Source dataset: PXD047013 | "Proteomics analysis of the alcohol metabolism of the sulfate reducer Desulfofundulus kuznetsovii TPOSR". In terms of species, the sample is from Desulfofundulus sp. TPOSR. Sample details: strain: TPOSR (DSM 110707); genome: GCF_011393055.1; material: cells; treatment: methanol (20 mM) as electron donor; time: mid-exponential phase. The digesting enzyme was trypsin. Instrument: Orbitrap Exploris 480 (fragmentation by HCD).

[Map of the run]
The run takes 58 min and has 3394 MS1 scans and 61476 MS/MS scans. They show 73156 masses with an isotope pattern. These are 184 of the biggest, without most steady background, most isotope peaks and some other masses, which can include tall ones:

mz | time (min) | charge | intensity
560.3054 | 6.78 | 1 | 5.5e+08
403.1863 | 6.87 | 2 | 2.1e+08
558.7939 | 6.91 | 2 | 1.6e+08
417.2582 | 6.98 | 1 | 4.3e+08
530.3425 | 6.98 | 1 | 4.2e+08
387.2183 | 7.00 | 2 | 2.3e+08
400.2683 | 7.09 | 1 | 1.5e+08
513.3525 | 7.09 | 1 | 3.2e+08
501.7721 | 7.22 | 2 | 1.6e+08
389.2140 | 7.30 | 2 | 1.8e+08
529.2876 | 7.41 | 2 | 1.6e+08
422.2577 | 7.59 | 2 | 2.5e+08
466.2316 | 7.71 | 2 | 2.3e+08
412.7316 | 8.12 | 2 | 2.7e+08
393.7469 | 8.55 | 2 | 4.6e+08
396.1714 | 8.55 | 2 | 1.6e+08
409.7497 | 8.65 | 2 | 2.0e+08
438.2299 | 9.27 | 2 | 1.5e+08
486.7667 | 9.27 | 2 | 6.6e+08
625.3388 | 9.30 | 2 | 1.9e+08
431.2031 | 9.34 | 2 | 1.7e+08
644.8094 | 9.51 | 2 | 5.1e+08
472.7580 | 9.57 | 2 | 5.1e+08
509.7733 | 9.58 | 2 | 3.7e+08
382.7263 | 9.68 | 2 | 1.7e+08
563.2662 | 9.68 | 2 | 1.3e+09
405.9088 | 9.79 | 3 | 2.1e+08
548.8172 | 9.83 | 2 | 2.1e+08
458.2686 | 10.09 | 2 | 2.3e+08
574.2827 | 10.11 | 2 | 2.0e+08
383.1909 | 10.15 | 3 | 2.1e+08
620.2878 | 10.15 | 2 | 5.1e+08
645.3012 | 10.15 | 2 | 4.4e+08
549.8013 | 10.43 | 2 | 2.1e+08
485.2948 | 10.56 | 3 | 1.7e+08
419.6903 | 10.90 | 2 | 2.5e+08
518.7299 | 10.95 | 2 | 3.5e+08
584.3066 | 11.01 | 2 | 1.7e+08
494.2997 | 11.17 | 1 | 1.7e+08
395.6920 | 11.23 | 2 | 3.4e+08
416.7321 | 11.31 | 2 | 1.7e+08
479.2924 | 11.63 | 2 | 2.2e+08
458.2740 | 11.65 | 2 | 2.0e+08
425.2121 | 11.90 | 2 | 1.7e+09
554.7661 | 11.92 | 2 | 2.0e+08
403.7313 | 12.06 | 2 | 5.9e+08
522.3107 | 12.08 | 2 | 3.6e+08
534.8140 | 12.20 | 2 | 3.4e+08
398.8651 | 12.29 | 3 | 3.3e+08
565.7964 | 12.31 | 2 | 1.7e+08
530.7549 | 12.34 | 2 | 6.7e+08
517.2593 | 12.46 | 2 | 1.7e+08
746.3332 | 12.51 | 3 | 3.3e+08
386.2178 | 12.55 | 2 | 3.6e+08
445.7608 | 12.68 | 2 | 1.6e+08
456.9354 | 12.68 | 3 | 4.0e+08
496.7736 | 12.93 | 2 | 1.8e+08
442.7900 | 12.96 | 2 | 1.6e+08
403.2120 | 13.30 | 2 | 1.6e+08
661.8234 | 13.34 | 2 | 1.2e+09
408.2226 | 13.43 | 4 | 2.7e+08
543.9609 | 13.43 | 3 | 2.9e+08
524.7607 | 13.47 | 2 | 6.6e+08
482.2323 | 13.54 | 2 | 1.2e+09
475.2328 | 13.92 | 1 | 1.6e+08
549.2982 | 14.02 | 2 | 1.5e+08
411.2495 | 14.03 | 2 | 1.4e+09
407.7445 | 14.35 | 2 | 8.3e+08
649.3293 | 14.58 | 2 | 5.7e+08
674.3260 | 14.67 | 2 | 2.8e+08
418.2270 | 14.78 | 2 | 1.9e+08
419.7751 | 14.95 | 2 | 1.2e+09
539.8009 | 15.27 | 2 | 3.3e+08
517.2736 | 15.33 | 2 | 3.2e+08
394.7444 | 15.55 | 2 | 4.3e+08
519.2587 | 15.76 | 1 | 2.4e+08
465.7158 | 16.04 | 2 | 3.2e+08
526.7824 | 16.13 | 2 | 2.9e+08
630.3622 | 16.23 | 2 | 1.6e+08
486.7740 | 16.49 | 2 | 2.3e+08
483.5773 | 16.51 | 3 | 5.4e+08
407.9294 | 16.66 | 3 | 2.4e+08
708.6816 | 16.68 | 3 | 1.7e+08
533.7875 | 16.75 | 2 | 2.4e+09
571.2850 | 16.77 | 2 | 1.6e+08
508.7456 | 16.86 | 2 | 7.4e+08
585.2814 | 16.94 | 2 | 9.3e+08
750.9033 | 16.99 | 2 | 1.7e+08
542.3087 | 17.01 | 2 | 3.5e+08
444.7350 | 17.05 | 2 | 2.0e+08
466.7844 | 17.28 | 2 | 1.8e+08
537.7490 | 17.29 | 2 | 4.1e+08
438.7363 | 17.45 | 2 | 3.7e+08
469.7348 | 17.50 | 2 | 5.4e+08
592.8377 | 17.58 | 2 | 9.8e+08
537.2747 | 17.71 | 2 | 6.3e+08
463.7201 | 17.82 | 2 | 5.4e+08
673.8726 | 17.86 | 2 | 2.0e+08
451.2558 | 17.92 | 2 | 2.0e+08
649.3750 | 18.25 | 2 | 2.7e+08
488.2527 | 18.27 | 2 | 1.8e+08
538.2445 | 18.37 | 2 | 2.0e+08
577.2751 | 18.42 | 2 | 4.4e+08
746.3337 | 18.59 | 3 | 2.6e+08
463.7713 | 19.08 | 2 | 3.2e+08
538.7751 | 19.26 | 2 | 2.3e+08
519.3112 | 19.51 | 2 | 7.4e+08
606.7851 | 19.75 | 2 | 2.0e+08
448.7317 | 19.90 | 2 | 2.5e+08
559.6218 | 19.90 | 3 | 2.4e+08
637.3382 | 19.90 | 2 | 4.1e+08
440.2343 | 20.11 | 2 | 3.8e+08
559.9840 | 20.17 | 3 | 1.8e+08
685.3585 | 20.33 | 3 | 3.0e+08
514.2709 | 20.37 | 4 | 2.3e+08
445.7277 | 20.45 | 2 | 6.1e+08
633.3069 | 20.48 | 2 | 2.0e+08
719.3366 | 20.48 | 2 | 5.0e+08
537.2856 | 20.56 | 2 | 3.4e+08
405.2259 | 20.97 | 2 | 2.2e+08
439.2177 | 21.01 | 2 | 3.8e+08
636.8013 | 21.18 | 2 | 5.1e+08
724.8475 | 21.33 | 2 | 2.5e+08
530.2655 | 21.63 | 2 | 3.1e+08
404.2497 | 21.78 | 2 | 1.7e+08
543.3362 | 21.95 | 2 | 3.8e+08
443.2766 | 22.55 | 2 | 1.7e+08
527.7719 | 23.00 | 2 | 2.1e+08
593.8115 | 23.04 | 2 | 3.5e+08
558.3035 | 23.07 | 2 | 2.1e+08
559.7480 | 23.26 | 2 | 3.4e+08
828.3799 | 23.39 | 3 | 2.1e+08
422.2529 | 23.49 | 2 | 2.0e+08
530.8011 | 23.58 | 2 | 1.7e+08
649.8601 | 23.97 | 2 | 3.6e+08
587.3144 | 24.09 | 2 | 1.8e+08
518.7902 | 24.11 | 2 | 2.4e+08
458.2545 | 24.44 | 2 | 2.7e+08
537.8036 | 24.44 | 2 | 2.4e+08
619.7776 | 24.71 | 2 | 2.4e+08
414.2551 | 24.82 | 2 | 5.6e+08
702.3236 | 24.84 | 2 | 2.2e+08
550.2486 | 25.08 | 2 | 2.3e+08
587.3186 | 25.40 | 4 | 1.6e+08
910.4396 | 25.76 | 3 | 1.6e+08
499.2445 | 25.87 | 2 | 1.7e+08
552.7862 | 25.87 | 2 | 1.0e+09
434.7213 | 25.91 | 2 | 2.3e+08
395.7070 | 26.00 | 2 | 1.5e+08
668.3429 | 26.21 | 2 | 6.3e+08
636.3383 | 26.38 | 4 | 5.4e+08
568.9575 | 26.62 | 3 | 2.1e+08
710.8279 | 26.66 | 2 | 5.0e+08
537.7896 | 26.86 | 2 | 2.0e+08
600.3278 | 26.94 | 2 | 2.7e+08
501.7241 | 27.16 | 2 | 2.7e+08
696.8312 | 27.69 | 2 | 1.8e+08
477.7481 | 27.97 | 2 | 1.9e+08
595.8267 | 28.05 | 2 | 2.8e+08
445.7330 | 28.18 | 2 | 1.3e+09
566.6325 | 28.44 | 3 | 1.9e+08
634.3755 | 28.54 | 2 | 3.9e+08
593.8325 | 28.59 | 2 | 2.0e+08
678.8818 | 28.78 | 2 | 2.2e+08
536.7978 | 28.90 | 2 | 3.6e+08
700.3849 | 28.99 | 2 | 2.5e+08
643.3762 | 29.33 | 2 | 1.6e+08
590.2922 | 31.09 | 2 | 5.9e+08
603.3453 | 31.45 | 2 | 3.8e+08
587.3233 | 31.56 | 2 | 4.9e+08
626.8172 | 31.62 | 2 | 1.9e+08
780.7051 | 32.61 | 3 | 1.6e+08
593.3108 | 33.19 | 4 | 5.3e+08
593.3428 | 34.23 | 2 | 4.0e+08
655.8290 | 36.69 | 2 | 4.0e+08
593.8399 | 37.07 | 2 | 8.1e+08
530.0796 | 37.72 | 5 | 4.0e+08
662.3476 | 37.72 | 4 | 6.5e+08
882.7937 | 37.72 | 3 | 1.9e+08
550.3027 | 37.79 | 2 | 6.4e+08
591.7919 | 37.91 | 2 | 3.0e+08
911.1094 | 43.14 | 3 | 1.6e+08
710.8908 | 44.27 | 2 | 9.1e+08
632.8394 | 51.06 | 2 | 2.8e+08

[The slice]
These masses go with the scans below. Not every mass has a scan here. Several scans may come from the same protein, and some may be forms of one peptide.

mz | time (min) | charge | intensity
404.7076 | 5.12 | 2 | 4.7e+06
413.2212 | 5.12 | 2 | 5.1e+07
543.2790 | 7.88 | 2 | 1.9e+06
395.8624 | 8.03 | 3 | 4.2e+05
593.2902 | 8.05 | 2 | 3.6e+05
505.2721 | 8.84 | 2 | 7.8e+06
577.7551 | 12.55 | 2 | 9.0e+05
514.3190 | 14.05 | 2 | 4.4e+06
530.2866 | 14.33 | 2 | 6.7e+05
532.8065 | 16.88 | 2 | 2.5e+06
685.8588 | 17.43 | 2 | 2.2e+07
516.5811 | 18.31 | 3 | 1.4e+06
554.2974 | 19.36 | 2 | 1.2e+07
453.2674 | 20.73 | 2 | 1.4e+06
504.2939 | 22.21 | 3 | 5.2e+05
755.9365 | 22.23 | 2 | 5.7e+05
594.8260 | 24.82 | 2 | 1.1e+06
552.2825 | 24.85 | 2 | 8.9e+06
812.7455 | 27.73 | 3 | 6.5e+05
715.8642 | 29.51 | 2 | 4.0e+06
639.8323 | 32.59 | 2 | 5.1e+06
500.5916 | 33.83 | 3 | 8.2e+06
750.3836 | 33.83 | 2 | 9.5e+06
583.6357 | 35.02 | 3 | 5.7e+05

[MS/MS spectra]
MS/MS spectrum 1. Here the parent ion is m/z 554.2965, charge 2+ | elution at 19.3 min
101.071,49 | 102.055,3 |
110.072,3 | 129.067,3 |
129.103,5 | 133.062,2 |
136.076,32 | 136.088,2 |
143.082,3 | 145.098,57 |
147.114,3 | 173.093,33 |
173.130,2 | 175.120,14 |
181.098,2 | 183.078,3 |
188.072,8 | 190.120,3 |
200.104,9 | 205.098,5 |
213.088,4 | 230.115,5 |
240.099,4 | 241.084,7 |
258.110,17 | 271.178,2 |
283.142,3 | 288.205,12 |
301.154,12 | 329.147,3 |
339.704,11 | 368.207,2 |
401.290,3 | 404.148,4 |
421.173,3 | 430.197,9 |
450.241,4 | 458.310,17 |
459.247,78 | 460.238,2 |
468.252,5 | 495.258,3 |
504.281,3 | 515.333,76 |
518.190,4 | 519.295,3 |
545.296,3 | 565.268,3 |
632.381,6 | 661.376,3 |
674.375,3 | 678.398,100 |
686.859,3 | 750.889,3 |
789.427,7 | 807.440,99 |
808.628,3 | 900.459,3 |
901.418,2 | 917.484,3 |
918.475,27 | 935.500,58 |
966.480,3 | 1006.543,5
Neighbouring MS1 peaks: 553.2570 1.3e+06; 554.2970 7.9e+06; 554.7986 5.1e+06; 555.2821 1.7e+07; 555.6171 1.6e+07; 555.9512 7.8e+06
Fragment assignments:
y(1) +R: 175.120
y(2) +I: 288.205
y(3) +I: 401.290
y(4) +G: 458.310
y(5) +G: 515.333
y(6) +Y: 678.398
y(6)^2: 339.704
y(7) +E: 807.440
y(8) +Q: 935.500
y(8)^2: 468.252
y(9) +A: 1006.543
b(2) +TA: 173.093
b(3) +Q: 301.154
b(4) +E: 430.197
y(2)-17: 271.178
y(6)-17: 661.376
y(7)-18: 789.427
y(8)-18: 917.484
y(8)-17: 918.475
y(8)-18^2: 459.247
y(9)-17^2: 495.258
b(3)-18: 283.142
a(2): 145.098
p-18^2: 545.296
internal-AQ: 200.104
internal-QE-28: 230.115
internal-QE-18: 240.099
internal-QE: 258.110
internal-AQE: 329.147
internal-QEY: 421.173
imm(Q): 101.071
imm(E): 102.055
imm(Y): 136.076
Candidates:
1) TAQEYGGIIR (secure)
Protein: Propionyl-CoA carboxylase beta chain (SAMN02745219_00417, A0A1M6BJH0, Desulfofundulus thermosubterraneus)

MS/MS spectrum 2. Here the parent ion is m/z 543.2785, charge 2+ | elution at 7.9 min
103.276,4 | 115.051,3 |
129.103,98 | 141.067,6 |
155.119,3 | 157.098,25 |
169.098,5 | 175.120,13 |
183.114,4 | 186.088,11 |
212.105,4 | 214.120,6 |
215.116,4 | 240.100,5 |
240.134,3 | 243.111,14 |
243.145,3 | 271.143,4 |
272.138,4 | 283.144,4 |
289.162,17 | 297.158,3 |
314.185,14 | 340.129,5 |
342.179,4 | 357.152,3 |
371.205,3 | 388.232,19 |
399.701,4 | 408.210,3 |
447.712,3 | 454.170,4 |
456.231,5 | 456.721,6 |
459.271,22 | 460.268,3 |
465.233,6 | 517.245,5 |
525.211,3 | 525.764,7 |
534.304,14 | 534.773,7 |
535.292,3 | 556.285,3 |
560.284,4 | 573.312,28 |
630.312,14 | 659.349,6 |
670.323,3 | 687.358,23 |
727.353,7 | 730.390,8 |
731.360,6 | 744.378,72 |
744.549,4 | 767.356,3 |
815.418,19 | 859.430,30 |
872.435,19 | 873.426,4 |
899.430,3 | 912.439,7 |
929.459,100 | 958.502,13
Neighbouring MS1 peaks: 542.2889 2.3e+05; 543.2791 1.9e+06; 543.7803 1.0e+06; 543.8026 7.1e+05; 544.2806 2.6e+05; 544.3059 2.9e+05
Fragment assignments:
y(1) +R: 175.120
y(2) +N: 289.162
y(3) +V: 388.232
y(4) +A: 459.271
y(5) +N: 573.312
y(6) +N: 687.358
y(7) +G: 744.378
y(8) +A: 815.418
y(8)^2: 408.210
y(9) +G: 872.435
y(10) +G: 929.459
y(10)^2: 465.233
b(2) +GV: 157.098
b(3) +G: 214.120
b(4) +G: 271.143
b(5) +A: 342.179
y(2)-17: 272.138
y(3)-17: 371.205
y(5)-17: 556.285
y(6)-17: 670.323
y(7)-17: 727.353
y(8)-17^2: 399.701
y(10)-17: 912.439
y(10)-17^2: 456.721
a(2): 129.103
a(4): 243.145
a(5): 314.185
internal-GG: 115.051
internal-NA: 186.088
internal-AGN: 243.111
internal-AGNN: 357.152
Candidates:
1) GVGGAGNNAVNR (secure)
Protein: Cell division protein FtsZ (ftsZ, A0A1M6CE60, Desulfofundulus thermosubterraneus)

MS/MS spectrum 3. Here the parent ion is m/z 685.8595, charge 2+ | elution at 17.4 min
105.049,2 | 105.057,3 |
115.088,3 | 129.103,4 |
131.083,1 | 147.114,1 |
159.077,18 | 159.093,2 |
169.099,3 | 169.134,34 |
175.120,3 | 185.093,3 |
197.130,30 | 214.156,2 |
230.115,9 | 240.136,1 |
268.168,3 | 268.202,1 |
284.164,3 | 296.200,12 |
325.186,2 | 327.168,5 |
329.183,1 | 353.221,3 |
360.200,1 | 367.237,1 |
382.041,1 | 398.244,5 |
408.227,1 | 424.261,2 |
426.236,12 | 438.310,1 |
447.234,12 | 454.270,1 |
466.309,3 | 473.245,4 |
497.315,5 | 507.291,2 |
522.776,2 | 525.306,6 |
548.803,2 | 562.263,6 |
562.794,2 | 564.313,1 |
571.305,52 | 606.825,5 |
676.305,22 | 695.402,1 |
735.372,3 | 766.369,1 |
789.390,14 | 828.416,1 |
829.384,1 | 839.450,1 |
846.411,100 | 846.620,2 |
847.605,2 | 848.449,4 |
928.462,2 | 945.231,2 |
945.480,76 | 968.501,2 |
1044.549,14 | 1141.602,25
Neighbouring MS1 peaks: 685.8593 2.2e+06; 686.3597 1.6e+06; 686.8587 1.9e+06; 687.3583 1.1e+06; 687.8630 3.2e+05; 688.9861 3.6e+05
Fragment assignments:
y(1) +R: 175.120
y(4) +GGA: 360.200
y(5) +S: 447.234
y(6) +D: 562.263
y(7) +N: 676.305
y(8) +L: 789.390
y(9) +G: 846.411
y(10) +V: 945.480
y(10)^2: 473.245
y(11) +V: 1044.549
y(11)^2: 522.776
y(12) +P: 1141.602
y(12)^2: 571.305
y(13)^2 +A: 606.825
b(2) +TG: 159.077
b(3) +A: 230.115
b(4) +P: 327.168
b(5) +V: 426.236
b(6) +V: 525.306
y(9)-17: 829.384
y(10)-17: 928.462
y(12)-17^2: 562.794
b(5)-18: 408.227
b(6)-18: 507.291
b(7)-18: 564.313
a(2): 131.083
a(5): 398.244
a(6): 497.315
internal-AP: 169.099
internal-PV-28: 169.134
internal-PV: 197.130
internal-APV: 268.168
internal-PVV: 296.200
internal-GAPV: 325.186
internal-PVVG: 353.221
internal-APVV: 367.237
Candidates:
1) TGAPVVGLNDSGGAR (secure)
Protein: Propionyl-CoA carboxylase beta chain (SAMN02745219_00417, A0A1M6BJH0, Desulfofundulus thermosubterraneus)

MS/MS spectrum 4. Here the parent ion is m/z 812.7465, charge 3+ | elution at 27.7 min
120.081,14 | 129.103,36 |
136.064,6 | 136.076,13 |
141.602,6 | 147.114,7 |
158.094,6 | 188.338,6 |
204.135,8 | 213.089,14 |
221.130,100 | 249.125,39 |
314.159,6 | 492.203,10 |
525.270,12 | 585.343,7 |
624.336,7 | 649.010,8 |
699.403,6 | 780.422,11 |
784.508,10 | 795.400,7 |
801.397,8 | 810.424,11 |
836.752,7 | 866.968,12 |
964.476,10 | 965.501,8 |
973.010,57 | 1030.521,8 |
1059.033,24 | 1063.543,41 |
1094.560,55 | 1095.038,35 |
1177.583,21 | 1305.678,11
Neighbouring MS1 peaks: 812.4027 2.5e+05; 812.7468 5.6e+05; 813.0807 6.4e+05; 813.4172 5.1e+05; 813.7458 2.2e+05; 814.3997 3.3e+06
Fragment assignments:
y(1) +K: 147.114
y(2) +G: 204.135
y(5) +TGY: 525.270
y(6) +V: 624.336
y(8) +GV: 780.422
y(11) +PGE: 1063.543
y(12) +N: 1177.583
y(13) +K: 1305.678
y(16)^2 +SNL: 810.424
y(17)^2 +I: 866.968
y(19)^2 +PD: 973.010
y(20)^2 +D: 1030.521
y(21)^2 +G: 1059.033
y(22)^2 +A: 1094.560
b(2) +TF: 249.125
b(5) +AGD: 492.203
y(1)-18: 129.103
a(2): 221.130
internal-DP: 213.089
imm(F): 120.081
imm(Y): 136.076
Candidates:
1) TFAGDPDISNLKNPGEGVVTGYGK (secure)
Protein: Propionyl-CoA carboxylase beta chain (SAMN02745219_00417, A0A1M6BJH0, Desulfofundulus thermosubterraneus)

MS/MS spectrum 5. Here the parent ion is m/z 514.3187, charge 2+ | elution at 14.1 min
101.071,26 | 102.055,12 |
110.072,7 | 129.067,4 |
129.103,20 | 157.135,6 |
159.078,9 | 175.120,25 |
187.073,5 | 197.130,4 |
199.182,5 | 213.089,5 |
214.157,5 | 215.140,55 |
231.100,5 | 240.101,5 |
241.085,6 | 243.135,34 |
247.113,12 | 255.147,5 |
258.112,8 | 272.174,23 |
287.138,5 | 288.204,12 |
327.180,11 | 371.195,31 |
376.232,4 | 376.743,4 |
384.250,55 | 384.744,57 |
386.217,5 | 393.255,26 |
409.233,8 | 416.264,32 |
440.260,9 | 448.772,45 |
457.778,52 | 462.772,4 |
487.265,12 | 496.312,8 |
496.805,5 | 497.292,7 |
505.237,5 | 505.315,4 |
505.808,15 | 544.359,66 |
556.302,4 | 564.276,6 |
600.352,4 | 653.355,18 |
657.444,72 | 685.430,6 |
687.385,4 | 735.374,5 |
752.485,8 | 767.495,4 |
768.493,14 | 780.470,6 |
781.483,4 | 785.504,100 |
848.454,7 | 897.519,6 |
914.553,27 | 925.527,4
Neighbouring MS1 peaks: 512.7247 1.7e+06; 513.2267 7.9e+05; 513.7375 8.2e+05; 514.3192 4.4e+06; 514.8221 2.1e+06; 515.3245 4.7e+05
Fragment assignments:
y(1) +R: 175.120
y(2) +L: 288.204
y(3) +Q: 416.264
y(4) +K: 544.359
y(5) +L: 657.444
y(6) +Q: 785.504
y(6)^2: 393.255
y(7) +E: 914.553
y(7)^2: 457.778
b(2) +LE: 243.135
b(3) +Q: 371.195
y(6)-17^2: 384.744
y(7)-17: 897.519
y(7)-18^2: 448.772
a(2): 215.140
p-18^2: 505.315
p-17^2: 505.808
internal-EQ-18: 240.101
internal-EQ: 258.112
imm(Q): 101.071
imm(E): 102.055
Candidates:
1) LEQLKQLR (secure)
Protein: Propionyl-CoA carboxylase beta chain (SAMN02745219_00417, A0A1M6BJH0, Desulfofundulus thermosubterraneus)

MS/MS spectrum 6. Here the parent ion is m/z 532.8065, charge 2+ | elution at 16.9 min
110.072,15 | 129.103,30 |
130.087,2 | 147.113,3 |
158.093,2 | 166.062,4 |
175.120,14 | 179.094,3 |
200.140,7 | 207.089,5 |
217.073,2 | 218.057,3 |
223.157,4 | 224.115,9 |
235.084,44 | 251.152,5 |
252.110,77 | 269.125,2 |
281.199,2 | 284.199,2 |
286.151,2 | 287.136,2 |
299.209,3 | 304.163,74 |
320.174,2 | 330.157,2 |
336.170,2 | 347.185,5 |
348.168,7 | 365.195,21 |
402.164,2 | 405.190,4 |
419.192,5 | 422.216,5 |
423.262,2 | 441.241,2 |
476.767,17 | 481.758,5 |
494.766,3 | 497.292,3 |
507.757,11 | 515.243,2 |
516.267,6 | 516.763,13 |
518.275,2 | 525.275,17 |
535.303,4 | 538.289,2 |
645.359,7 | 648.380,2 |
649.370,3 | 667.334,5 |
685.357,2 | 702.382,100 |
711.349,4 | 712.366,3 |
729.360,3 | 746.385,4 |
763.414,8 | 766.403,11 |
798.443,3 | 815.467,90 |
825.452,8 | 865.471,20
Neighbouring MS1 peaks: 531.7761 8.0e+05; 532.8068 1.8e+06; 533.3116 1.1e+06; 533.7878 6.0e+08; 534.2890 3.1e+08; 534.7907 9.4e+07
Fragment assignments:
y(1) +K: 147.113
y(3) +YL: 423.262
y(4) +D: 538.289
y(5) +E: 667.334
y(6) +V: 766.403
y(7) +V: 865.471
y(8)^2 +K: 497.292
b(2) +AK: 200.140
b(3) +V: 299.209
y(1)-18: 129.103
y(1)-17: 130.087
b(3)-18: 281.199
Candidates:
1) AKVVEDYLK (probable)
Protein: Aspartyl/glutamyl-tRNA(Asn/Gln) amidotransferase subunit B (gatB, A0A1M6ITQ7, Desulfofundulus thermosubterraneus)

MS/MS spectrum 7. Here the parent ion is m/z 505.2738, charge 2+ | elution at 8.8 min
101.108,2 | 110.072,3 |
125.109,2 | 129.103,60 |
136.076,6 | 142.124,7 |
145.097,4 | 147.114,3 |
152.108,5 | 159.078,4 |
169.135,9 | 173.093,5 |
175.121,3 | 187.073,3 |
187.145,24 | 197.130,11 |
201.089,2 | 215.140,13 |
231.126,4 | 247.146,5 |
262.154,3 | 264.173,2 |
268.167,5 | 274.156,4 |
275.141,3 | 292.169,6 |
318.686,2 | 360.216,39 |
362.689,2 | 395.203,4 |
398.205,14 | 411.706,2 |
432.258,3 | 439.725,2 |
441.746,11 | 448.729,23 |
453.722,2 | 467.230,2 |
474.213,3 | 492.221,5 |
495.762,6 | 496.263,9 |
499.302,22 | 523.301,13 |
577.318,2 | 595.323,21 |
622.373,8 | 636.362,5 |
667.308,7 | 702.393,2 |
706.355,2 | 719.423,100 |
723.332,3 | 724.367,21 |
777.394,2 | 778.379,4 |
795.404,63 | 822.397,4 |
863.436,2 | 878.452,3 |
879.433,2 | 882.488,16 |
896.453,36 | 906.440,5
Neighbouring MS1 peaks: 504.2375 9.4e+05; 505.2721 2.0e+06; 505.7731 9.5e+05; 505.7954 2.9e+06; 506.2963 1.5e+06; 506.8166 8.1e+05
Fragment assignments:
y(1) +K: 147.114
y(3) +RE: 432.258
y(4) +Y: 595.323
y(5) +E: 724.367
y(5)^2: 362.689
y(6) +A: 795.404
y(6)^2: 398.205
y(7) +T: 896.453
y(7)^2: 448.729
b(2) +LT: 215.140
b(7): 863.436
y(1)-18: 129.103
y(4)-18: 577.318
y(5)-18: 706.355
y(6)-18: 777.394
y(6)-17: 778.379
y(7)-17: 879.433
y(7)-18^2: 439.725
b(2)-18: 197.130
b(3)-18: 268.167
a(2): 187.145
p-18^2: 496.263
internal-TA-28: 145.097
internal-TA: 173.093
internal-AE: 201.089
imm(K): 101.108
imm(Y): 136.076
Candidates:
1) LTAEYREK (secure)
Protein: Propionyl-CoA carboxylase beta chain (SAMN02745219_00417, A0A1M6BJH0, Desulfofundulus thermosubterraneus)

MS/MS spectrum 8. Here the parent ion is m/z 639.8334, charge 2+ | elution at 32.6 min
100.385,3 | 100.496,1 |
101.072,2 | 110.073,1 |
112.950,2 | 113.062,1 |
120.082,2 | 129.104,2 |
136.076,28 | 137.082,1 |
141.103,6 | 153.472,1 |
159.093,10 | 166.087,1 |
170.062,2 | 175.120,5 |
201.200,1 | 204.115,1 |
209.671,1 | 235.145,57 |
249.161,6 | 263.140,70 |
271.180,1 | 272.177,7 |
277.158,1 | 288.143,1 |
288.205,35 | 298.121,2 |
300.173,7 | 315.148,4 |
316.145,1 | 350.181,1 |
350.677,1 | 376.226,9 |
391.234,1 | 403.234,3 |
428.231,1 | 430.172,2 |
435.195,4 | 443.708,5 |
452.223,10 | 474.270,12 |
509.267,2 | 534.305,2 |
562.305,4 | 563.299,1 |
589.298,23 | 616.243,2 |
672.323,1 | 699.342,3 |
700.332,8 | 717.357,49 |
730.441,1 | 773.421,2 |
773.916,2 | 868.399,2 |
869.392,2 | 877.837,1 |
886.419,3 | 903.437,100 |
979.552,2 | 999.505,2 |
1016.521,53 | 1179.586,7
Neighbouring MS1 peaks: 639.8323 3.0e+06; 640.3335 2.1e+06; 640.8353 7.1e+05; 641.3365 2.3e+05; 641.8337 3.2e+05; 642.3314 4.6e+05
Fragment assignments:
y(1) +R: 175.120
y(2) +L: 288.205
y(3) +D: 403.234
y(4) +A: 474.270
y(5) +D: 589.298
y(6) +Q: 717.357
y(7) +W: 903.437
y(7)^2: 452.223
y(8) +I: 1016.521
y(9) +Y: 1179.586
b(2) +VY: 263.140
b(3) +I: 376.226
b(4) +W: 562.305
y(2)-17: 271.180
y(6)-18: 699.342
y(6)-17: 700.332
y(6)-18^2: 350.181
y(7)-17: 886.419
y(7)-17^2: 443.708
a(2): 235.145
internal-YI-28: 249.161
internal-IW-28: 272.177
internal-YI: 277.158
internal-IW: 300.173
internal-WQ: 315.148
internal-IWQ: 428.231
internal-WQD: 430.172
imm(Q): 101.072
imm(Y): 136.076
imm(W): 159.093
Candidates:
1) VYIWQDADLR (secure)
Protein: Type I-B CRISPR-associated protein Cas7/Csh2 (cas7b, A0A6N7ITF1, Desulfofundulus thermobenzoicus)

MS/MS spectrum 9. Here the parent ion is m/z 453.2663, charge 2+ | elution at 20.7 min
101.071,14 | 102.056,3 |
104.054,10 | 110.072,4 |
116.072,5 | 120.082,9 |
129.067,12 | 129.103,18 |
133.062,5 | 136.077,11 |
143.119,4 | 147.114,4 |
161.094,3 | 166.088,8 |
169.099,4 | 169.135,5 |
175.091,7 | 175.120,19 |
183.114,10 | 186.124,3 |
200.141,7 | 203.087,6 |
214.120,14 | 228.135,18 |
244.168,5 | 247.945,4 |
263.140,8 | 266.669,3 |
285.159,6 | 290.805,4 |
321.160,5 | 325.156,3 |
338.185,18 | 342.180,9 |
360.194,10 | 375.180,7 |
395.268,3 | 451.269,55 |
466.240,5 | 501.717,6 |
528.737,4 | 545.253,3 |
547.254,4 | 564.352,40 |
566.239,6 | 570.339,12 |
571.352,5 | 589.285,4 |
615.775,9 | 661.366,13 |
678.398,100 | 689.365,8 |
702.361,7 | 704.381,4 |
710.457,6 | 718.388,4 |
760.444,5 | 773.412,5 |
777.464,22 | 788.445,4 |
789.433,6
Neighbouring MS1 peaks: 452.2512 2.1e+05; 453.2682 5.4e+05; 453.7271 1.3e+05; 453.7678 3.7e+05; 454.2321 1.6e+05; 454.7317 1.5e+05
Fragment assignments:
y(1) +R: 175.120
y(2) +Y: 338.185
y(3) +I: 451.269
y(4) +I: 564.352
y(5) +N: 678.398
y(6) +V: 777.464
b(2) +GA: 129.067
b(3) +V: 228.135
b(4) +N: 342.180
y(2)-17: 321.160
y(5)-17: 661.366
y(6)-17: 760.444
b(4)-17: 325.156
a(2): 101.071
a(3): 200.141
internal-VN-28: 186.124
internal-VN: 214.120
internal-AVN: 285.159
imm(Y): 136.077
Candidates:
1) GAVNIIYR (secure)
Protein: Propionyl-CoA carboxylase beta chain (SAMN02745219_00417, A0A1M6BJH0, Desulfofundulus thermosubterraneus)

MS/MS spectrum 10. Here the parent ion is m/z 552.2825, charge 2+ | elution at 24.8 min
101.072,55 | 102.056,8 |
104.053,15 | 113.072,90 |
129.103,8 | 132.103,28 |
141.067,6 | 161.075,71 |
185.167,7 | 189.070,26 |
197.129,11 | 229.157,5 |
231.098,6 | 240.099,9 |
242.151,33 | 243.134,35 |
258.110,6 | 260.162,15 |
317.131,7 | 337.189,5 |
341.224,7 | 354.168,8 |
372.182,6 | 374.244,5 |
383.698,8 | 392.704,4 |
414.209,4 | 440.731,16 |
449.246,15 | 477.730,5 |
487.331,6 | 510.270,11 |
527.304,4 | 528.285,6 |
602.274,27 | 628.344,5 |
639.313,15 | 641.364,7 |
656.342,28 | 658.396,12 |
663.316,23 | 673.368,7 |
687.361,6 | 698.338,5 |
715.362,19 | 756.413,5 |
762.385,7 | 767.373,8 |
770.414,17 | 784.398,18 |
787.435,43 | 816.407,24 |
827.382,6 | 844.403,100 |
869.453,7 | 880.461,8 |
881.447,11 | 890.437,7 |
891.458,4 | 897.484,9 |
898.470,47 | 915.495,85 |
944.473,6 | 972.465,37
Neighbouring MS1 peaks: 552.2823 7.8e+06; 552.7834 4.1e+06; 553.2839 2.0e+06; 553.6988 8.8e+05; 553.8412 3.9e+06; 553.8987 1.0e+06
Fragment assignments:
y(1) +L: 132.103
y(2) +Q: 260.162
y(5) +RLE: 658.396
y(6) +E: 787.435
y(7) +Q: 915.495
b(2) +GM: 189.070
b(3) +Q: 317.131
b(5) +ER: 602.274
b(6) +L: 715.362
b(7) +E: 844.403
b(8) +Q: 972.465
y(2)-18: 242.151
y(2)-17: 243.134
y(3)-17: 372.182
y(5)-17: 641.364
y(6)-17: 770.414
y(7)-18: 897.484
y(7)-17: 898.470
y(7)-18^2: 449.246
b(6)-17: 698.338
b(7)-17: 827.382
b(8)-18^2: 477.730
a(2): 161.075
a(6): 687.361
a(7): 816.407
a(8): 944.473
internal-QE-18: 240.099
internal-QE: 258.110
internal-QER: 414.209
imm(Q): 101.072
imm(E): 102.056
imm(M): 104.053
Candidates:
1) GMQERLEQL (secure)
Protein: Propionyl-CoA carboxylase beta chain (SAMN02745219_00417, A0A1M6BJH0, Desulfofundulus thermosubterraneus)

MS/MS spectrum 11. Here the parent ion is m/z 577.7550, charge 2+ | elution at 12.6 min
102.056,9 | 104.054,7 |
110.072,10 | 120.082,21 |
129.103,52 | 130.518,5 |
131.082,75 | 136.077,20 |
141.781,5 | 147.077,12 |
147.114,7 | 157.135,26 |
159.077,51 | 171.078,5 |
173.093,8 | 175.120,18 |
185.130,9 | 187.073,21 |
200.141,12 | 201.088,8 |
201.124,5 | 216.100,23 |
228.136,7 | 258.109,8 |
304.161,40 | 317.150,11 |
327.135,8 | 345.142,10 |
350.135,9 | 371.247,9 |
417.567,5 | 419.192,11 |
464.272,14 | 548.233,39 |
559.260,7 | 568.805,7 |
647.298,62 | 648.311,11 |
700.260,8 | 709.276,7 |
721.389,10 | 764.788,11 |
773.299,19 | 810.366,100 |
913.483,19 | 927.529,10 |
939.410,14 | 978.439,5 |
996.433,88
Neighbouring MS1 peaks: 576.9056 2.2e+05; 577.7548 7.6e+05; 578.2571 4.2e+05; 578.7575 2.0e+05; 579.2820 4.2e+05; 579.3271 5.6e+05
Fragment assignments:
y(1) +R: 175.120
y(2) +E: 304.161
y(3) +D: 419.192
y(4) +E: 548.233
y(5) +V: 647.298
y(6) +Y: 810.366
y(7) +E: 939.410
y(8) +G: 996.433
b(2) +SA: 159.077
b(3) +G: 216.100
b(4) +E: 345.142
b(4)-18: 327.135
a(2): 131.082
internal-GE: 187.073
internal-AGE: 258.109
internal-GEY: 350.135
imm(E): 102.056
imm(Y): 136.077
Candidates:
1) SAGEYVEDER (secure)
Protein: TldD protein (SAMN02745219_01738, A0A1M6GHM3, Desulfofundulus thermosubterraneus)

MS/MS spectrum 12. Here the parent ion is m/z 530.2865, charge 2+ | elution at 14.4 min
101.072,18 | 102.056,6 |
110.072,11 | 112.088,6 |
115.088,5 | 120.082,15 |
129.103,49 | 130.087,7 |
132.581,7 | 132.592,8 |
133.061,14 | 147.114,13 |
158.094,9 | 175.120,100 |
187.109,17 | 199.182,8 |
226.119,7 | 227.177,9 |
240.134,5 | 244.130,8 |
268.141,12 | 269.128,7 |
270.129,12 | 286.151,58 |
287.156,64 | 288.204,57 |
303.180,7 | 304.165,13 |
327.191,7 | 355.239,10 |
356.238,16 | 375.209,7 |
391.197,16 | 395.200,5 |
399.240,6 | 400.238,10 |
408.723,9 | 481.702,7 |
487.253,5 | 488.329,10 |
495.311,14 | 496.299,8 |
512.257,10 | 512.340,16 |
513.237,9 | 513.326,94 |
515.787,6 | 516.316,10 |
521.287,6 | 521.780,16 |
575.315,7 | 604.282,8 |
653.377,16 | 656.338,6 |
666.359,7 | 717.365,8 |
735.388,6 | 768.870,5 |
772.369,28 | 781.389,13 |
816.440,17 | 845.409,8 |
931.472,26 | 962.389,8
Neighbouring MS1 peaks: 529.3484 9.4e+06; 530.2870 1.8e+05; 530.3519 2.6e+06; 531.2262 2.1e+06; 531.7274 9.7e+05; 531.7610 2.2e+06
Fragment assignments:
y(1) +R: 175.120
y(2) +L: 288.204
y(4) +LD: 516.316
y(5) +H: 653.377
y(5)^2: 327.191
y(6) +Y: 816.440
y(6)^2: 408.723
y(7) +D: 931.472
b(2) +KD: 244.130
b(6): 772.369
y(1)-17: 158.094
b(2)-18: 226.119
imm(H): 110.072
imm(R-17): 112.088
Candidates:
1) KDYHLDLR (secure)
Protein: TldD protein (SAMN02745219_01738, A0A1M6GHM3, Desulfofundulus thermosubterraneus)

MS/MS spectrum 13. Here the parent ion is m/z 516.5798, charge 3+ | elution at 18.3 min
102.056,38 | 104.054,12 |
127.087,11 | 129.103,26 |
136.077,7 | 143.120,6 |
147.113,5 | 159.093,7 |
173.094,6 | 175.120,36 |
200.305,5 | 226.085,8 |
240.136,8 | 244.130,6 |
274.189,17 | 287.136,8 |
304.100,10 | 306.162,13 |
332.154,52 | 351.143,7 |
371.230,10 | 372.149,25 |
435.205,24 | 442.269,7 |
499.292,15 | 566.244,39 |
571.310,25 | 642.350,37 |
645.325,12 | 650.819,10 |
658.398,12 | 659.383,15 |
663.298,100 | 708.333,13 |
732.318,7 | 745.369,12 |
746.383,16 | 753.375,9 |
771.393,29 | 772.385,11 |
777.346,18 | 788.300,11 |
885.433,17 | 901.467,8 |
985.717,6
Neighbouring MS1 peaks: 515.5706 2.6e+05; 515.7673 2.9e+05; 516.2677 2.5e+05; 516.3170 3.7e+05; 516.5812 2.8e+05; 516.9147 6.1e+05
Fragment assignments:
y(1) +R: 175.120
y(2) +M: 306.162
y(3) +E: 435.205
y(4) +M: 566.244
y(5) +P: 663.298
y(5)^2: 332.154
y(6) +N: 777.346
b(3) +KEI: 371.230
b(4) +A: 442.269
b(5) +E: 571.310
b(6) +A: 642.350
b(7) +E: 771.393
b(8) +N: 885.433
b(2)-18: 240.136
b(7)-18: 753.375
imm(E): 102.056
imm(M): 104.054
Candidates:
1) KEIAEAENPMEMR (secure)
Protein: Propionyl-CoA carboxylase beta chain (SAMN02745219_00417, A0A1M6BJH0, Desulfofundulus thermosubterraneus)

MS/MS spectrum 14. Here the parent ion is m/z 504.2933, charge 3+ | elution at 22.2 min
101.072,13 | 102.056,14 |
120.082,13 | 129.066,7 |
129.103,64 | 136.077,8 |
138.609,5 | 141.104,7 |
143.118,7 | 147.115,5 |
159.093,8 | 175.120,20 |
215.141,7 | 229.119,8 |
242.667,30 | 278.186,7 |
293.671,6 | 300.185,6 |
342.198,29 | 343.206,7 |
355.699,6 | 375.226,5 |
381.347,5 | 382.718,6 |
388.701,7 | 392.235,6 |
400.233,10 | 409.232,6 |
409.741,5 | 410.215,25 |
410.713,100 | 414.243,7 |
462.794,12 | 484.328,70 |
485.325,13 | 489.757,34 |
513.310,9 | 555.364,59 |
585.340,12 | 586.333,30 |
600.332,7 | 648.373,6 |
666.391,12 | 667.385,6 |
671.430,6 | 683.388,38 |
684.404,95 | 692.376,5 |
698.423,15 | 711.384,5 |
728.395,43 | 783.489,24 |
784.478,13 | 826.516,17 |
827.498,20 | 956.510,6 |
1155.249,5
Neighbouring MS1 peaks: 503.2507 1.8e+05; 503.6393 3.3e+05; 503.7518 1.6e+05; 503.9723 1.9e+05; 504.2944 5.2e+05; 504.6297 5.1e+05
Fragment assignments:
y(1) +R: 175.120
y(4) +PLV: 484.328
y(4)^2: 242.667
y(5) +A: 555.364
y(5)^2: 278.186
y(6) +E: 684.404
y(7) +V: 783.489
y(7)^2: 392.235
b(5): 513.310
b(6) +S: 600.332
b(7) +Q: 728.395
b(8)^2 +V: 414.243
b(9) +E: 956.510
y(6)-18: 666.391
y(6)-17: 667.385
b(7)-17: 711.384
b(7)-18^2: 355.699
imm(Q): 101.072
imm(E): 102.056
Candidates:
1) VKGDLSQVEAPLVR (secure)
Protein: Riboflavin biosynthesis protein RibBA (ribBA, A0A1M6KFX9, Desulfofundulus thermosubterraneus)

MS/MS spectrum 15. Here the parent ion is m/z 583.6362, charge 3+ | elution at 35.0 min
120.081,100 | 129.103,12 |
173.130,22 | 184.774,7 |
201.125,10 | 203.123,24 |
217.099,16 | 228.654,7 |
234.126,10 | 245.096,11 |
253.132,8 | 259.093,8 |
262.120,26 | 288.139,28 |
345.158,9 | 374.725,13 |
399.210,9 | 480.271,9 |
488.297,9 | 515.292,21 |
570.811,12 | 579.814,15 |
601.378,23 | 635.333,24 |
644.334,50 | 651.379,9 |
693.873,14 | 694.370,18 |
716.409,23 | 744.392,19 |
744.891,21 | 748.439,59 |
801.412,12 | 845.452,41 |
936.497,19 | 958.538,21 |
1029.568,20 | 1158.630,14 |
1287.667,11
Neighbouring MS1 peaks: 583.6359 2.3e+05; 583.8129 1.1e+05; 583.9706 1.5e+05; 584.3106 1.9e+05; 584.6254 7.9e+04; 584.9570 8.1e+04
Fragment assignments:
y(4): 488.297
y(5) +I: 601.378
y(6) +D: 716.409
y(7) +E: 845.452
y(8) +I: 958.538
y(9) +A: 1029.568
y(9)^2: 515.292
y(10) +E: 1158.630
y(10)^2: 579.814
y(11) +E: 1287.667
y(11)^2: 644.334
y(12)^2 +V: 693.873
y(13)^2 +T: 744.392
y(14)^2 +N: 801.412
b(2) +FN: 262.120
y(1)-18: 129.103
y(10)-18^2: 570.811
y(11)-18^2: 635.333
b(2)-17: 245.096
b(3)-18: 345.158
a(2): 234.126
internal-TV-28: 173.130
internal-TV: 201.125
internal-EE: 259.093
imm(F): 120.081
y(12)^2+i: 694.370
y(13)^2+i: 744.891
Candidates:
1) FNTVEEAIEDIRQGK (secure)
Protein: Riboflavin biosynthesis protein RibBA (ribBA, A0A1M6KFX9, Desulfofundulus thermosubterraneus)

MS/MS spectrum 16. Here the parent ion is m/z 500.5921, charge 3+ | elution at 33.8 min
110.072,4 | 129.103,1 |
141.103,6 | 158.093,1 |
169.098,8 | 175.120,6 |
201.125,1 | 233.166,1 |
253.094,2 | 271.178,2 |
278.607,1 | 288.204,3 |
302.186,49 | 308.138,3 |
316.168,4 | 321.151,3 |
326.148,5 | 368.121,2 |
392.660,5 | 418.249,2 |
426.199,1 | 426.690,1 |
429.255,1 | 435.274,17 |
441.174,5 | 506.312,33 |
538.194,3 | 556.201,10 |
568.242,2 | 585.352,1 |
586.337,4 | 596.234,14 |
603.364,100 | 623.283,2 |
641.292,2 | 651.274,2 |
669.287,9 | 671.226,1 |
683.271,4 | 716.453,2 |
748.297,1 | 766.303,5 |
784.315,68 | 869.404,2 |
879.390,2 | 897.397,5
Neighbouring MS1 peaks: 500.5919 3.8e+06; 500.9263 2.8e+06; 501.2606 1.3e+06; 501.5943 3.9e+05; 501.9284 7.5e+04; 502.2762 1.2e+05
Fragment assignments:
y(1) +R: 175.120
y(2) +L: 288.204
y(3) +F: 435.274
y(4) +A: 506.312
y(5) +P: 603.364
y(5)^2: 302.186
y(6) +I: 716.453
b(3) +TSH: 326.148
b(4) +D: 441.174
b(5) +D: 556.201
b(5)^2: 278.607
b(6) +L: 669.287
b(7) +D: 784.315
b(7)^2: 392.660
b(8) +I: 897.397
y(1)-17: 158.093
y(2)-17: 271.178
y(3)-17: 418.249
y(5)-17: 586.337
b(3)-18: 308.138
b(5)-18: 538.194
b(6)-18: 651.274
b(7)-18: 766.303
b(8)-18: 879.390
a(6): 641.292
a(8): 869.404
internal-PA-28: 141.103
internal-PA: 169.098
internal-HD: 253.094
internal-PAF: 316.168
internal-HDD: 368.121
imm(H): 110.072
Candidates:
1) TSHDDLDIPAFLR (secure)
Protein: Cell division protein FtsZ (ftsZ, A0A1M6CE60, Desulfofundulus thermosubterraneus)

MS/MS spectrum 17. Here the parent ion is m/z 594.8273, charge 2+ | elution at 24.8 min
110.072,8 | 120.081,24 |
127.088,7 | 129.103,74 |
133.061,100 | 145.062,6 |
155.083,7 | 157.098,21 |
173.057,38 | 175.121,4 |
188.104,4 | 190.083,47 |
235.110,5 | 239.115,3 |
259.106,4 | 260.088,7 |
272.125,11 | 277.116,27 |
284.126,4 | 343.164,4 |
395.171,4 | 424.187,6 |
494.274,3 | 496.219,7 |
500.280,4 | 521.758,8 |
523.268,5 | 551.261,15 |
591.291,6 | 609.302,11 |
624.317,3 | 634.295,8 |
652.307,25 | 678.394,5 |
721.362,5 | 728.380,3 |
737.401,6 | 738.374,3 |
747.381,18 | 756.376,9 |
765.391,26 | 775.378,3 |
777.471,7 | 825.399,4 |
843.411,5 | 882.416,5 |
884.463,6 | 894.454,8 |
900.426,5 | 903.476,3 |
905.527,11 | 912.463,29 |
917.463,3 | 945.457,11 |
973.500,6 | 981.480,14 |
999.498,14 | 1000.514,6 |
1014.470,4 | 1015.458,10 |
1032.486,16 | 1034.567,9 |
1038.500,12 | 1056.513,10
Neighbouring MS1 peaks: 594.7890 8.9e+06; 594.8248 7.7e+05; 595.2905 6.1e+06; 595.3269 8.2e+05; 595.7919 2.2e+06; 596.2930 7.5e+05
Relative to scan 9, this peptide measures about 283.12 Da heavier. The peaks in common include scan 9's y(1), y(5) and y(6).
Fragment assignments:
y(1) +R: 175.121
y(5): 678.394
y(6) +V: 777.471
y(8) +GA: 905.527
y(9) +E: 1034.567
b(2) +GP: 155.083
b(3) +E: 284.126
b(8): 738.374
b(8)-17: 721.362
a(2): 127.088
Candidates:
1) GPEGAVNIIYR (uncertain)
Protein: Propionyl-CoA carboxylase beta chain (SAMN02745219_00417, A0A1M6BJH0, Desulfofundulus thermosubterraneus), if the peptide is right

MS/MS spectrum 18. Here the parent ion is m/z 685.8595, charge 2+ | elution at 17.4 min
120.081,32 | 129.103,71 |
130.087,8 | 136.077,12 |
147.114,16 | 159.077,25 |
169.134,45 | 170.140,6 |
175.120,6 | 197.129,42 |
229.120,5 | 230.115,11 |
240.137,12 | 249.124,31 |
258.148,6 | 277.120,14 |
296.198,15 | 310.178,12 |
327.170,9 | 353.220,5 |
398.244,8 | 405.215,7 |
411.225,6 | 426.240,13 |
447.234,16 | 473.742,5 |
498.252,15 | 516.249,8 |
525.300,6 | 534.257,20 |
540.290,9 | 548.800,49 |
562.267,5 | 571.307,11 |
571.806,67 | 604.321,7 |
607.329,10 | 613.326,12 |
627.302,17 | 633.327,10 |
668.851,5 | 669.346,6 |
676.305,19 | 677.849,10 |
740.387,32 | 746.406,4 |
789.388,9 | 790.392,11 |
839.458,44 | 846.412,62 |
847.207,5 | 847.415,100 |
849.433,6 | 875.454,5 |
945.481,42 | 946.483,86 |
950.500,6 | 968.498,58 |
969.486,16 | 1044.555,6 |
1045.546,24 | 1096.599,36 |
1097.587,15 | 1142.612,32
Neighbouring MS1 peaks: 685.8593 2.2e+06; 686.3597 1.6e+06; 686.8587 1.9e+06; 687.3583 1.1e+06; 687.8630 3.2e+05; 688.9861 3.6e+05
Same precursor as scan 3 and at about the same time. The peaks in common include scan 3's y(5), y(6), y(7), y(8), y(9), y(10), y(11) and y(12)^2.
Fragment assignments:
y(1) +R: 175.120
y(5): 447.234
y(6) +D: 562.267
y(7) +N: 676.305
y(8) +L: 789.388
y(9) +G: 846.412
y(10) +V: 945.481
y(11) +V: 1044.555
y(12)^2 +P: 571.307
b(2) +TG: 159.077
b(3) +A: 230.115
b(4) +P: 327.170
b(5) +V: 426.240
b(6) +V: 525.300
a(5): 398.244
Candidates:
1) TGAPVVGLNDSGGAR (secure)
Protein: Propionyl-CoA carboxylase beta chain (SAMN02745219_00417, A0A1M6BJH0, Desulfofundulus thermosubterraneus)

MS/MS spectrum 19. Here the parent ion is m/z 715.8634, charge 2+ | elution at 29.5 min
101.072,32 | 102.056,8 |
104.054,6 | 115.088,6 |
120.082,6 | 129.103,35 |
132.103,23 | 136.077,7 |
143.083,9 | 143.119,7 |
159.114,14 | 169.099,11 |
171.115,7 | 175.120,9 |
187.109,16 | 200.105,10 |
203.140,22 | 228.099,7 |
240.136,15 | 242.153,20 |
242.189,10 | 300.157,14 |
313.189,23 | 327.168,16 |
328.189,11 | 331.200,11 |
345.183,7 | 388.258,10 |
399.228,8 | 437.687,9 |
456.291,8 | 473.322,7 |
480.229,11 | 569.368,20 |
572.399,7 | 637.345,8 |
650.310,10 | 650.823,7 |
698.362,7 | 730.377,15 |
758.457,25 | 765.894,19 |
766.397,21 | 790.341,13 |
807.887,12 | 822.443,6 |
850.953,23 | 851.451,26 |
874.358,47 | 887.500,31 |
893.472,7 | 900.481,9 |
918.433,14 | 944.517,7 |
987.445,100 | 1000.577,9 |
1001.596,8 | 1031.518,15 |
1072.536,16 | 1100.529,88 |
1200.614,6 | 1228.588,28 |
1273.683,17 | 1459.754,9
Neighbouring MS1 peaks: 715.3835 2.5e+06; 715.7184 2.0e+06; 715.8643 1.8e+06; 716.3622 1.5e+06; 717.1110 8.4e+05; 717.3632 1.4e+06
Fragment assignments:
y(1) +L: 132.103
y(2) +A: 203.140
y(3) +Q: 331.200
b(2) +AA: 143.083
b(8): 874.358
b(8)^2: 437.687
b(9) +I: 987.445
b(10) +I: 1100.529
b(11) +Q: 1228.588
b(12)^2 +A: 650.310
y(3)-18: 313.189
a(2): 115.088
a(10): 1072.536
imm(Q): 101.072
imm(E): 102.056
Candidates:
1) AAEESRDDIIQAL (secure)
Protein: Cell division protein FtsZ (ftsZ, A0A1M6CE60, Desulfofundulus thermosubterraneus)

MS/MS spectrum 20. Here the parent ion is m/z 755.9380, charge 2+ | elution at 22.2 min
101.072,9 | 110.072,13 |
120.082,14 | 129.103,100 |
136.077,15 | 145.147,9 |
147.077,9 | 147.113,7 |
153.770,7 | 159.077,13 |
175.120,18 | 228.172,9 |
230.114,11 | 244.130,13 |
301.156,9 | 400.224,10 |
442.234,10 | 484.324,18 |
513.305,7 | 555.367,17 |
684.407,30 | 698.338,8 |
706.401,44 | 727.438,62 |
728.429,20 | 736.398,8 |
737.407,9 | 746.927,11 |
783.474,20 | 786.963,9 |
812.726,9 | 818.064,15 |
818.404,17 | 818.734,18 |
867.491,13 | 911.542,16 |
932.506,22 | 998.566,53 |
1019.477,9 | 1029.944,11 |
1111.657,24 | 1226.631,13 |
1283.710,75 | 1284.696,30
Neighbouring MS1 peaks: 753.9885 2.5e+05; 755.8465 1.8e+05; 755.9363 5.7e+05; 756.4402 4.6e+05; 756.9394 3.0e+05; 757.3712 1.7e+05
The same neutral mass as scan 14, in a different charge state and at about the same time. Shared peaks include scan 14's b(5), y(1), y(4), y(5), y(6) and y(7).
Fragment assignments:
y(1) +R: 175.120
y(4) +PLV: 484.324
y(5) +A: 555.367
y(6) +E: 684.407
y(7) +V: 783.474
y(8) +Q: 911.542
y(9) +S: 998.566
y(10) +L: 1111.657
y(12) +GD: 1283.710
y(13)^2 +K: 706.401
b(2) +VK: 228.172
b(4) +GD: 400.224
b(5) +L: 513.305
p-18^2: 746.927
imm(Q): 101.072
Candidates:
1) VKGDLSQVEAPLVR (secure)
Protein: Riboflavin biosynthesis protein RibBA (ribBA, A0A1M6KFX9, Desulfofundulus thermosubterraneus)

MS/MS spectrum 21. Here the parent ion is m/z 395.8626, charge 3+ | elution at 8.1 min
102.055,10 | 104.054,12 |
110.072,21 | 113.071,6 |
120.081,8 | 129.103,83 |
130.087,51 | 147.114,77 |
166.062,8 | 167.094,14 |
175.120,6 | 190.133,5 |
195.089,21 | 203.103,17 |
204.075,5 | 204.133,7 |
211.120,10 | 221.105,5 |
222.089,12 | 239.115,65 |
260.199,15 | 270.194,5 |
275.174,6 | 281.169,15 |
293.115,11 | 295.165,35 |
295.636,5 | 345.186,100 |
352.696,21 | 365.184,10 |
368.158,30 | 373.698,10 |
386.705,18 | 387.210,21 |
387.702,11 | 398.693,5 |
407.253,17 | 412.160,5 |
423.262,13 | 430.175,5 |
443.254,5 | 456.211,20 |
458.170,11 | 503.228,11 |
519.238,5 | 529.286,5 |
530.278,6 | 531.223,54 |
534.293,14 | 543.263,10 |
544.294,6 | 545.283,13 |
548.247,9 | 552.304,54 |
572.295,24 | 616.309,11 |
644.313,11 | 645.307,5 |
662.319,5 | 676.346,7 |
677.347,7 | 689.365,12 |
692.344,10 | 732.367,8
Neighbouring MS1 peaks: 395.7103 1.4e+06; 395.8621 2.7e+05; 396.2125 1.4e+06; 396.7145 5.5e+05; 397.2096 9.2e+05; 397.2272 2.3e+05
Fragment assignments:
y(1) +K: 147.114
y(2) +G: 204.133
y(3) +A: 275.174
y(5) +ED: 519.238
b(2) +RI: 270.194
b(3) +H: 407.253
b(6)^2 +MEE: 398.693
b(7)^2 +D: 456.211
y(1)-18: 129.103
y(1)-17: 130.087
imm(E): 102.055
imm(M): 104.054
imm(H): 110.072
Candidates:
1) RIHMEEDAGK (secure)
Protein: Aspartyl/glutamyl-tRNA(Asn/Gln) amidotransferase subunit B (gatB, A0A1M6ITQ7, Desulfofundulus thermosubterraneus)

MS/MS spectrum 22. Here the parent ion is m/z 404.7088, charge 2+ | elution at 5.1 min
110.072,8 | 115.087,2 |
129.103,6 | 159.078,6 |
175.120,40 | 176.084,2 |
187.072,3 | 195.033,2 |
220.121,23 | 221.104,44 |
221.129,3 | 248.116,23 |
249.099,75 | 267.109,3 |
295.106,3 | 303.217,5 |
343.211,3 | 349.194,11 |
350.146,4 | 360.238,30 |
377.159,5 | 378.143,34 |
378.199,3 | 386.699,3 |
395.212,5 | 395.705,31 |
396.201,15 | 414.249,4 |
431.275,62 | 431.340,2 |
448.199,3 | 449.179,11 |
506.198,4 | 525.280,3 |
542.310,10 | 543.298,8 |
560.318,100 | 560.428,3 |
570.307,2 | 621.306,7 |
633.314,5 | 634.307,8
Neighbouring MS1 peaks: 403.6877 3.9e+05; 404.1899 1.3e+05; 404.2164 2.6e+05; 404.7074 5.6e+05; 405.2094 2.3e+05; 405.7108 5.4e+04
Fragment assignments:
y(1) +R: 175.120
y(2) +K: 303.217
y(3) +G: 360.238
y(4) +A: 431.275
y(5) +E: 560.318
y(6)^2 +H: 349.194
b(2) +[-17.0265]-QH: 249.099
b(3) +E: 378.143
b(4) +A: 449.179
b(5) +G: 506.198
b(6) +K: 634.307
y(3)-17: 343.211
y(4)-17: 414.249
y(5)-18: 542.310
y(5)-17: 543.298
a(2): 221.104
a(3): 350.146
p-18^2: 395.705
p-17^2: 396.201
internal-HE: 267.109
imm(H): 110.072
Candidates:
1) [-17.0265]-QHEAGKR (secure)
Protein: Propionyl-CoA carboxylase beta chain (SAMN02745219_00417, A0A1M6BJH0, Desulfofundulus thermosubterraneus)

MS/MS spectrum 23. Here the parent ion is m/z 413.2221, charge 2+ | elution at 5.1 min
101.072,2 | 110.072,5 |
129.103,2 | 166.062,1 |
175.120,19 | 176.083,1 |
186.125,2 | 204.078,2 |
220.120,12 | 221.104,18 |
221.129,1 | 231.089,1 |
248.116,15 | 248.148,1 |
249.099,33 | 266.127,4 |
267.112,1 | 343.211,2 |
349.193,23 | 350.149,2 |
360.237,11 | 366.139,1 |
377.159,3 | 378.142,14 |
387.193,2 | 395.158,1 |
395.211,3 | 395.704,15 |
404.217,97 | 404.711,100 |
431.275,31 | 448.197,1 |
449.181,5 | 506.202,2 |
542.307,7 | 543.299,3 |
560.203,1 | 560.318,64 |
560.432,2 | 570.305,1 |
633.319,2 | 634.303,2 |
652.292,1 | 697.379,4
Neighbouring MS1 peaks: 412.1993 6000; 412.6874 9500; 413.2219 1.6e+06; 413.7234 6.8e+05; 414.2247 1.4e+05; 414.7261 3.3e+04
Relative to scan 22, the neutral mass is about 17.03 Da heavier. Recurring here: that scan's y(1), y(3), y(4), y(5) and y(6)^2. Moved by the same mass: scan 22's b(2) to 266.127.
Fragment assignments:
y(1) +R: 175.120
y(3) +GK: 360.237
y(4) +A: 431.275
y(5) +E: 560.318
y(6) +H: 697.379
y(6)^2: 349.193
b(2) +QH: 266.127
y(3)-17: 343.211
y(5)-18: 542.307
b(2)-18: 248.116
b(2)-17: 249.099
b(3)-18: 377.159
b(3)-17: 378.142
b(4)-18: 448.197
b(4)-17: 449.181
b(5)-17: 506.202
b(6)-18: 633.319
b(6)-17: 634.303
a(1): 101.072
p-18^2: 404.217
p-17^2: 404.711
internal-GK: 186.125
internal-HE: 267.112
imm(H): 110.072
Candidates:
1) QHEAGKR (secure)
Protein: Propionyl-CoA carboxylase beta chain (SAMN02745219_00417, A0A1M6BJH0, Desulfofundulus thermosubterraneus)

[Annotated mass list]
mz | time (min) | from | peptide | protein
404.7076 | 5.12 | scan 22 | [-17.0265]-QHEAGKR | Propionyl-CoA carboxylase beta chain (A0A1M6BJH0)
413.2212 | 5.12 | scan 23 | QHEAGKR | Propionyl-CoA carboxylase beta chain (A0A1M6BJH0)
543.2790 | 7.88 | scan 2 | GVGGAGNNAVNR | ftsZ
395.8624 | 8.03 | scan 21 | RIHMEEDAGK | gatB
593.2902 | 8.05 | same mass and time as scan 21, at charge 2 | RIHMEEDAGK | gatB
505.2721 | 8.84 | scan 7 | LTAEYREK | Propionyl-CoA carboxylase beta chain (A0A1M6BJH0)
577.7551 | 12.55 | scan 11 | SAGEYVEDER | TldD protein (A0A1M6GHM3)
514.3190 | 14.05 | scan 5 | LEQLKQLR | Propionyl-CoA carboxylase beta chain (A0A1M6BJH0)
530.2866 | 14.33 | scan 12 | KDYHLDLR | TldD protein (A0A1M6GHM3)
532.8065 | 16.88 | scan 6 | AKVVEDYLK | gatB
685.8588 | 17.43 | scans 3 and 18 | TGAPVVGLNDSGGAR | Propionyl-CoA carboxylase beta chain (A0A1M6BJH0)
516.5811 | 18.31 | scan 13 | KEIAEAENPMEMR | Propionyl-CoA carboxylase beta chain (A0A1M6BJH0)
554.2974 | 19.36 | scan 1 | TAQEYGGIIR | Propionyl-CoA carboxylase beta chain (A0A1M6BJH0)
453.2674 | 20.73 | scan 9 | GAVNIIYR | Propionyl-CoA carboxylase beta chain (A0A1M6BJH0)
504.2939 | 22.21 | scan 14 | VKGDLSQVEAPLVR | ribBA
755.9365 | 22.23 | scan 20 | VKGDLSQVEAPLVR | ribBA
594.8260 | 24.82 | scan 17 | GPEGAVNIIYR (uncertain) | Propionyl-CoA carboxylase beta chain (A0A1M6BJH0), if the peptide is right
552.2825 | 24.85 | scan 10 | GMQERLEQL | Propionyl-CoA carboxylase beta chain (A0A1M6BJH0)
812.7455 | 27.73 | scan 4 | TFAGDPDISNLKNPGEGVVTGYGK | Propionyl-CoA carboxylase beta chain (A0A1M6BJH0)
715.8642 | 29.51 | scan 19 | AAEESRDDIIQAL | ftsZ
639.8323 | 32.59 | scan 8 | VYIWQDADLR | cas7b
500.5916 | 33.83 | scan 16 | TSHDDLDIPAFLR | ftsZ
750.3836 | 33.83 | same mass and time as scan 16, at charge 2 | TSHDDLDIPAFLR | ftsZ
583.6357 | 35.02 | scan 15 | FNTVEEAIEDIRQGK | ribBA

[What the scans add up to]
- Scans 1, 3, 4, 5, 7, 9, 10, 13, 18, 22 and 23: 9 peptides of Propionyl-CoA carboxylase beta chain (SAMN02745219_00417, A0A1M6BJH0, Desulfofundulus thermosubterraneus). These scans cover residues 2-14, 29-35, 55-78, 116-130, 365-374, 431-451 and 454-461 of its 511 residues. Scan 17 may belong here too.
- Scans 2, 16 and 19: 3 peptides of Cell division protein FtsZ (ftsZ, A0A1M6CE60, Desulfofundulus thermosubterraneus). These scans cover residues 18-29, 81-93 and 335-347 of its 350 residues.
- Scans 6 and 21: 2 peptides of Aspartyl/glutamyl-tRNA(Asn/Gln) amidotransferase subunit B (gatB, A0A1M6ITQ7, Desulfofundulus thermosubterraneus). These scans cover residues 121-130 and 436-444 of its 481 residues.
- Scans 11 and 12: 2 peptides of TldD protein (SAMN02745219_01738, A0A1M6GHM3, Desulfofundulus thermosubterraneus). These scans cover residues 91-98 and 158-167 of its 472 residues.
- Scans 14, 15 and 20: 2 peptides of Riboflavin biosynthesis protein RibBA (ribBA, A0A1M6KFX9, Desulfofundulus thermosubterraneus). These scans cover residues 5-19 and 240-253 of its 405 residues.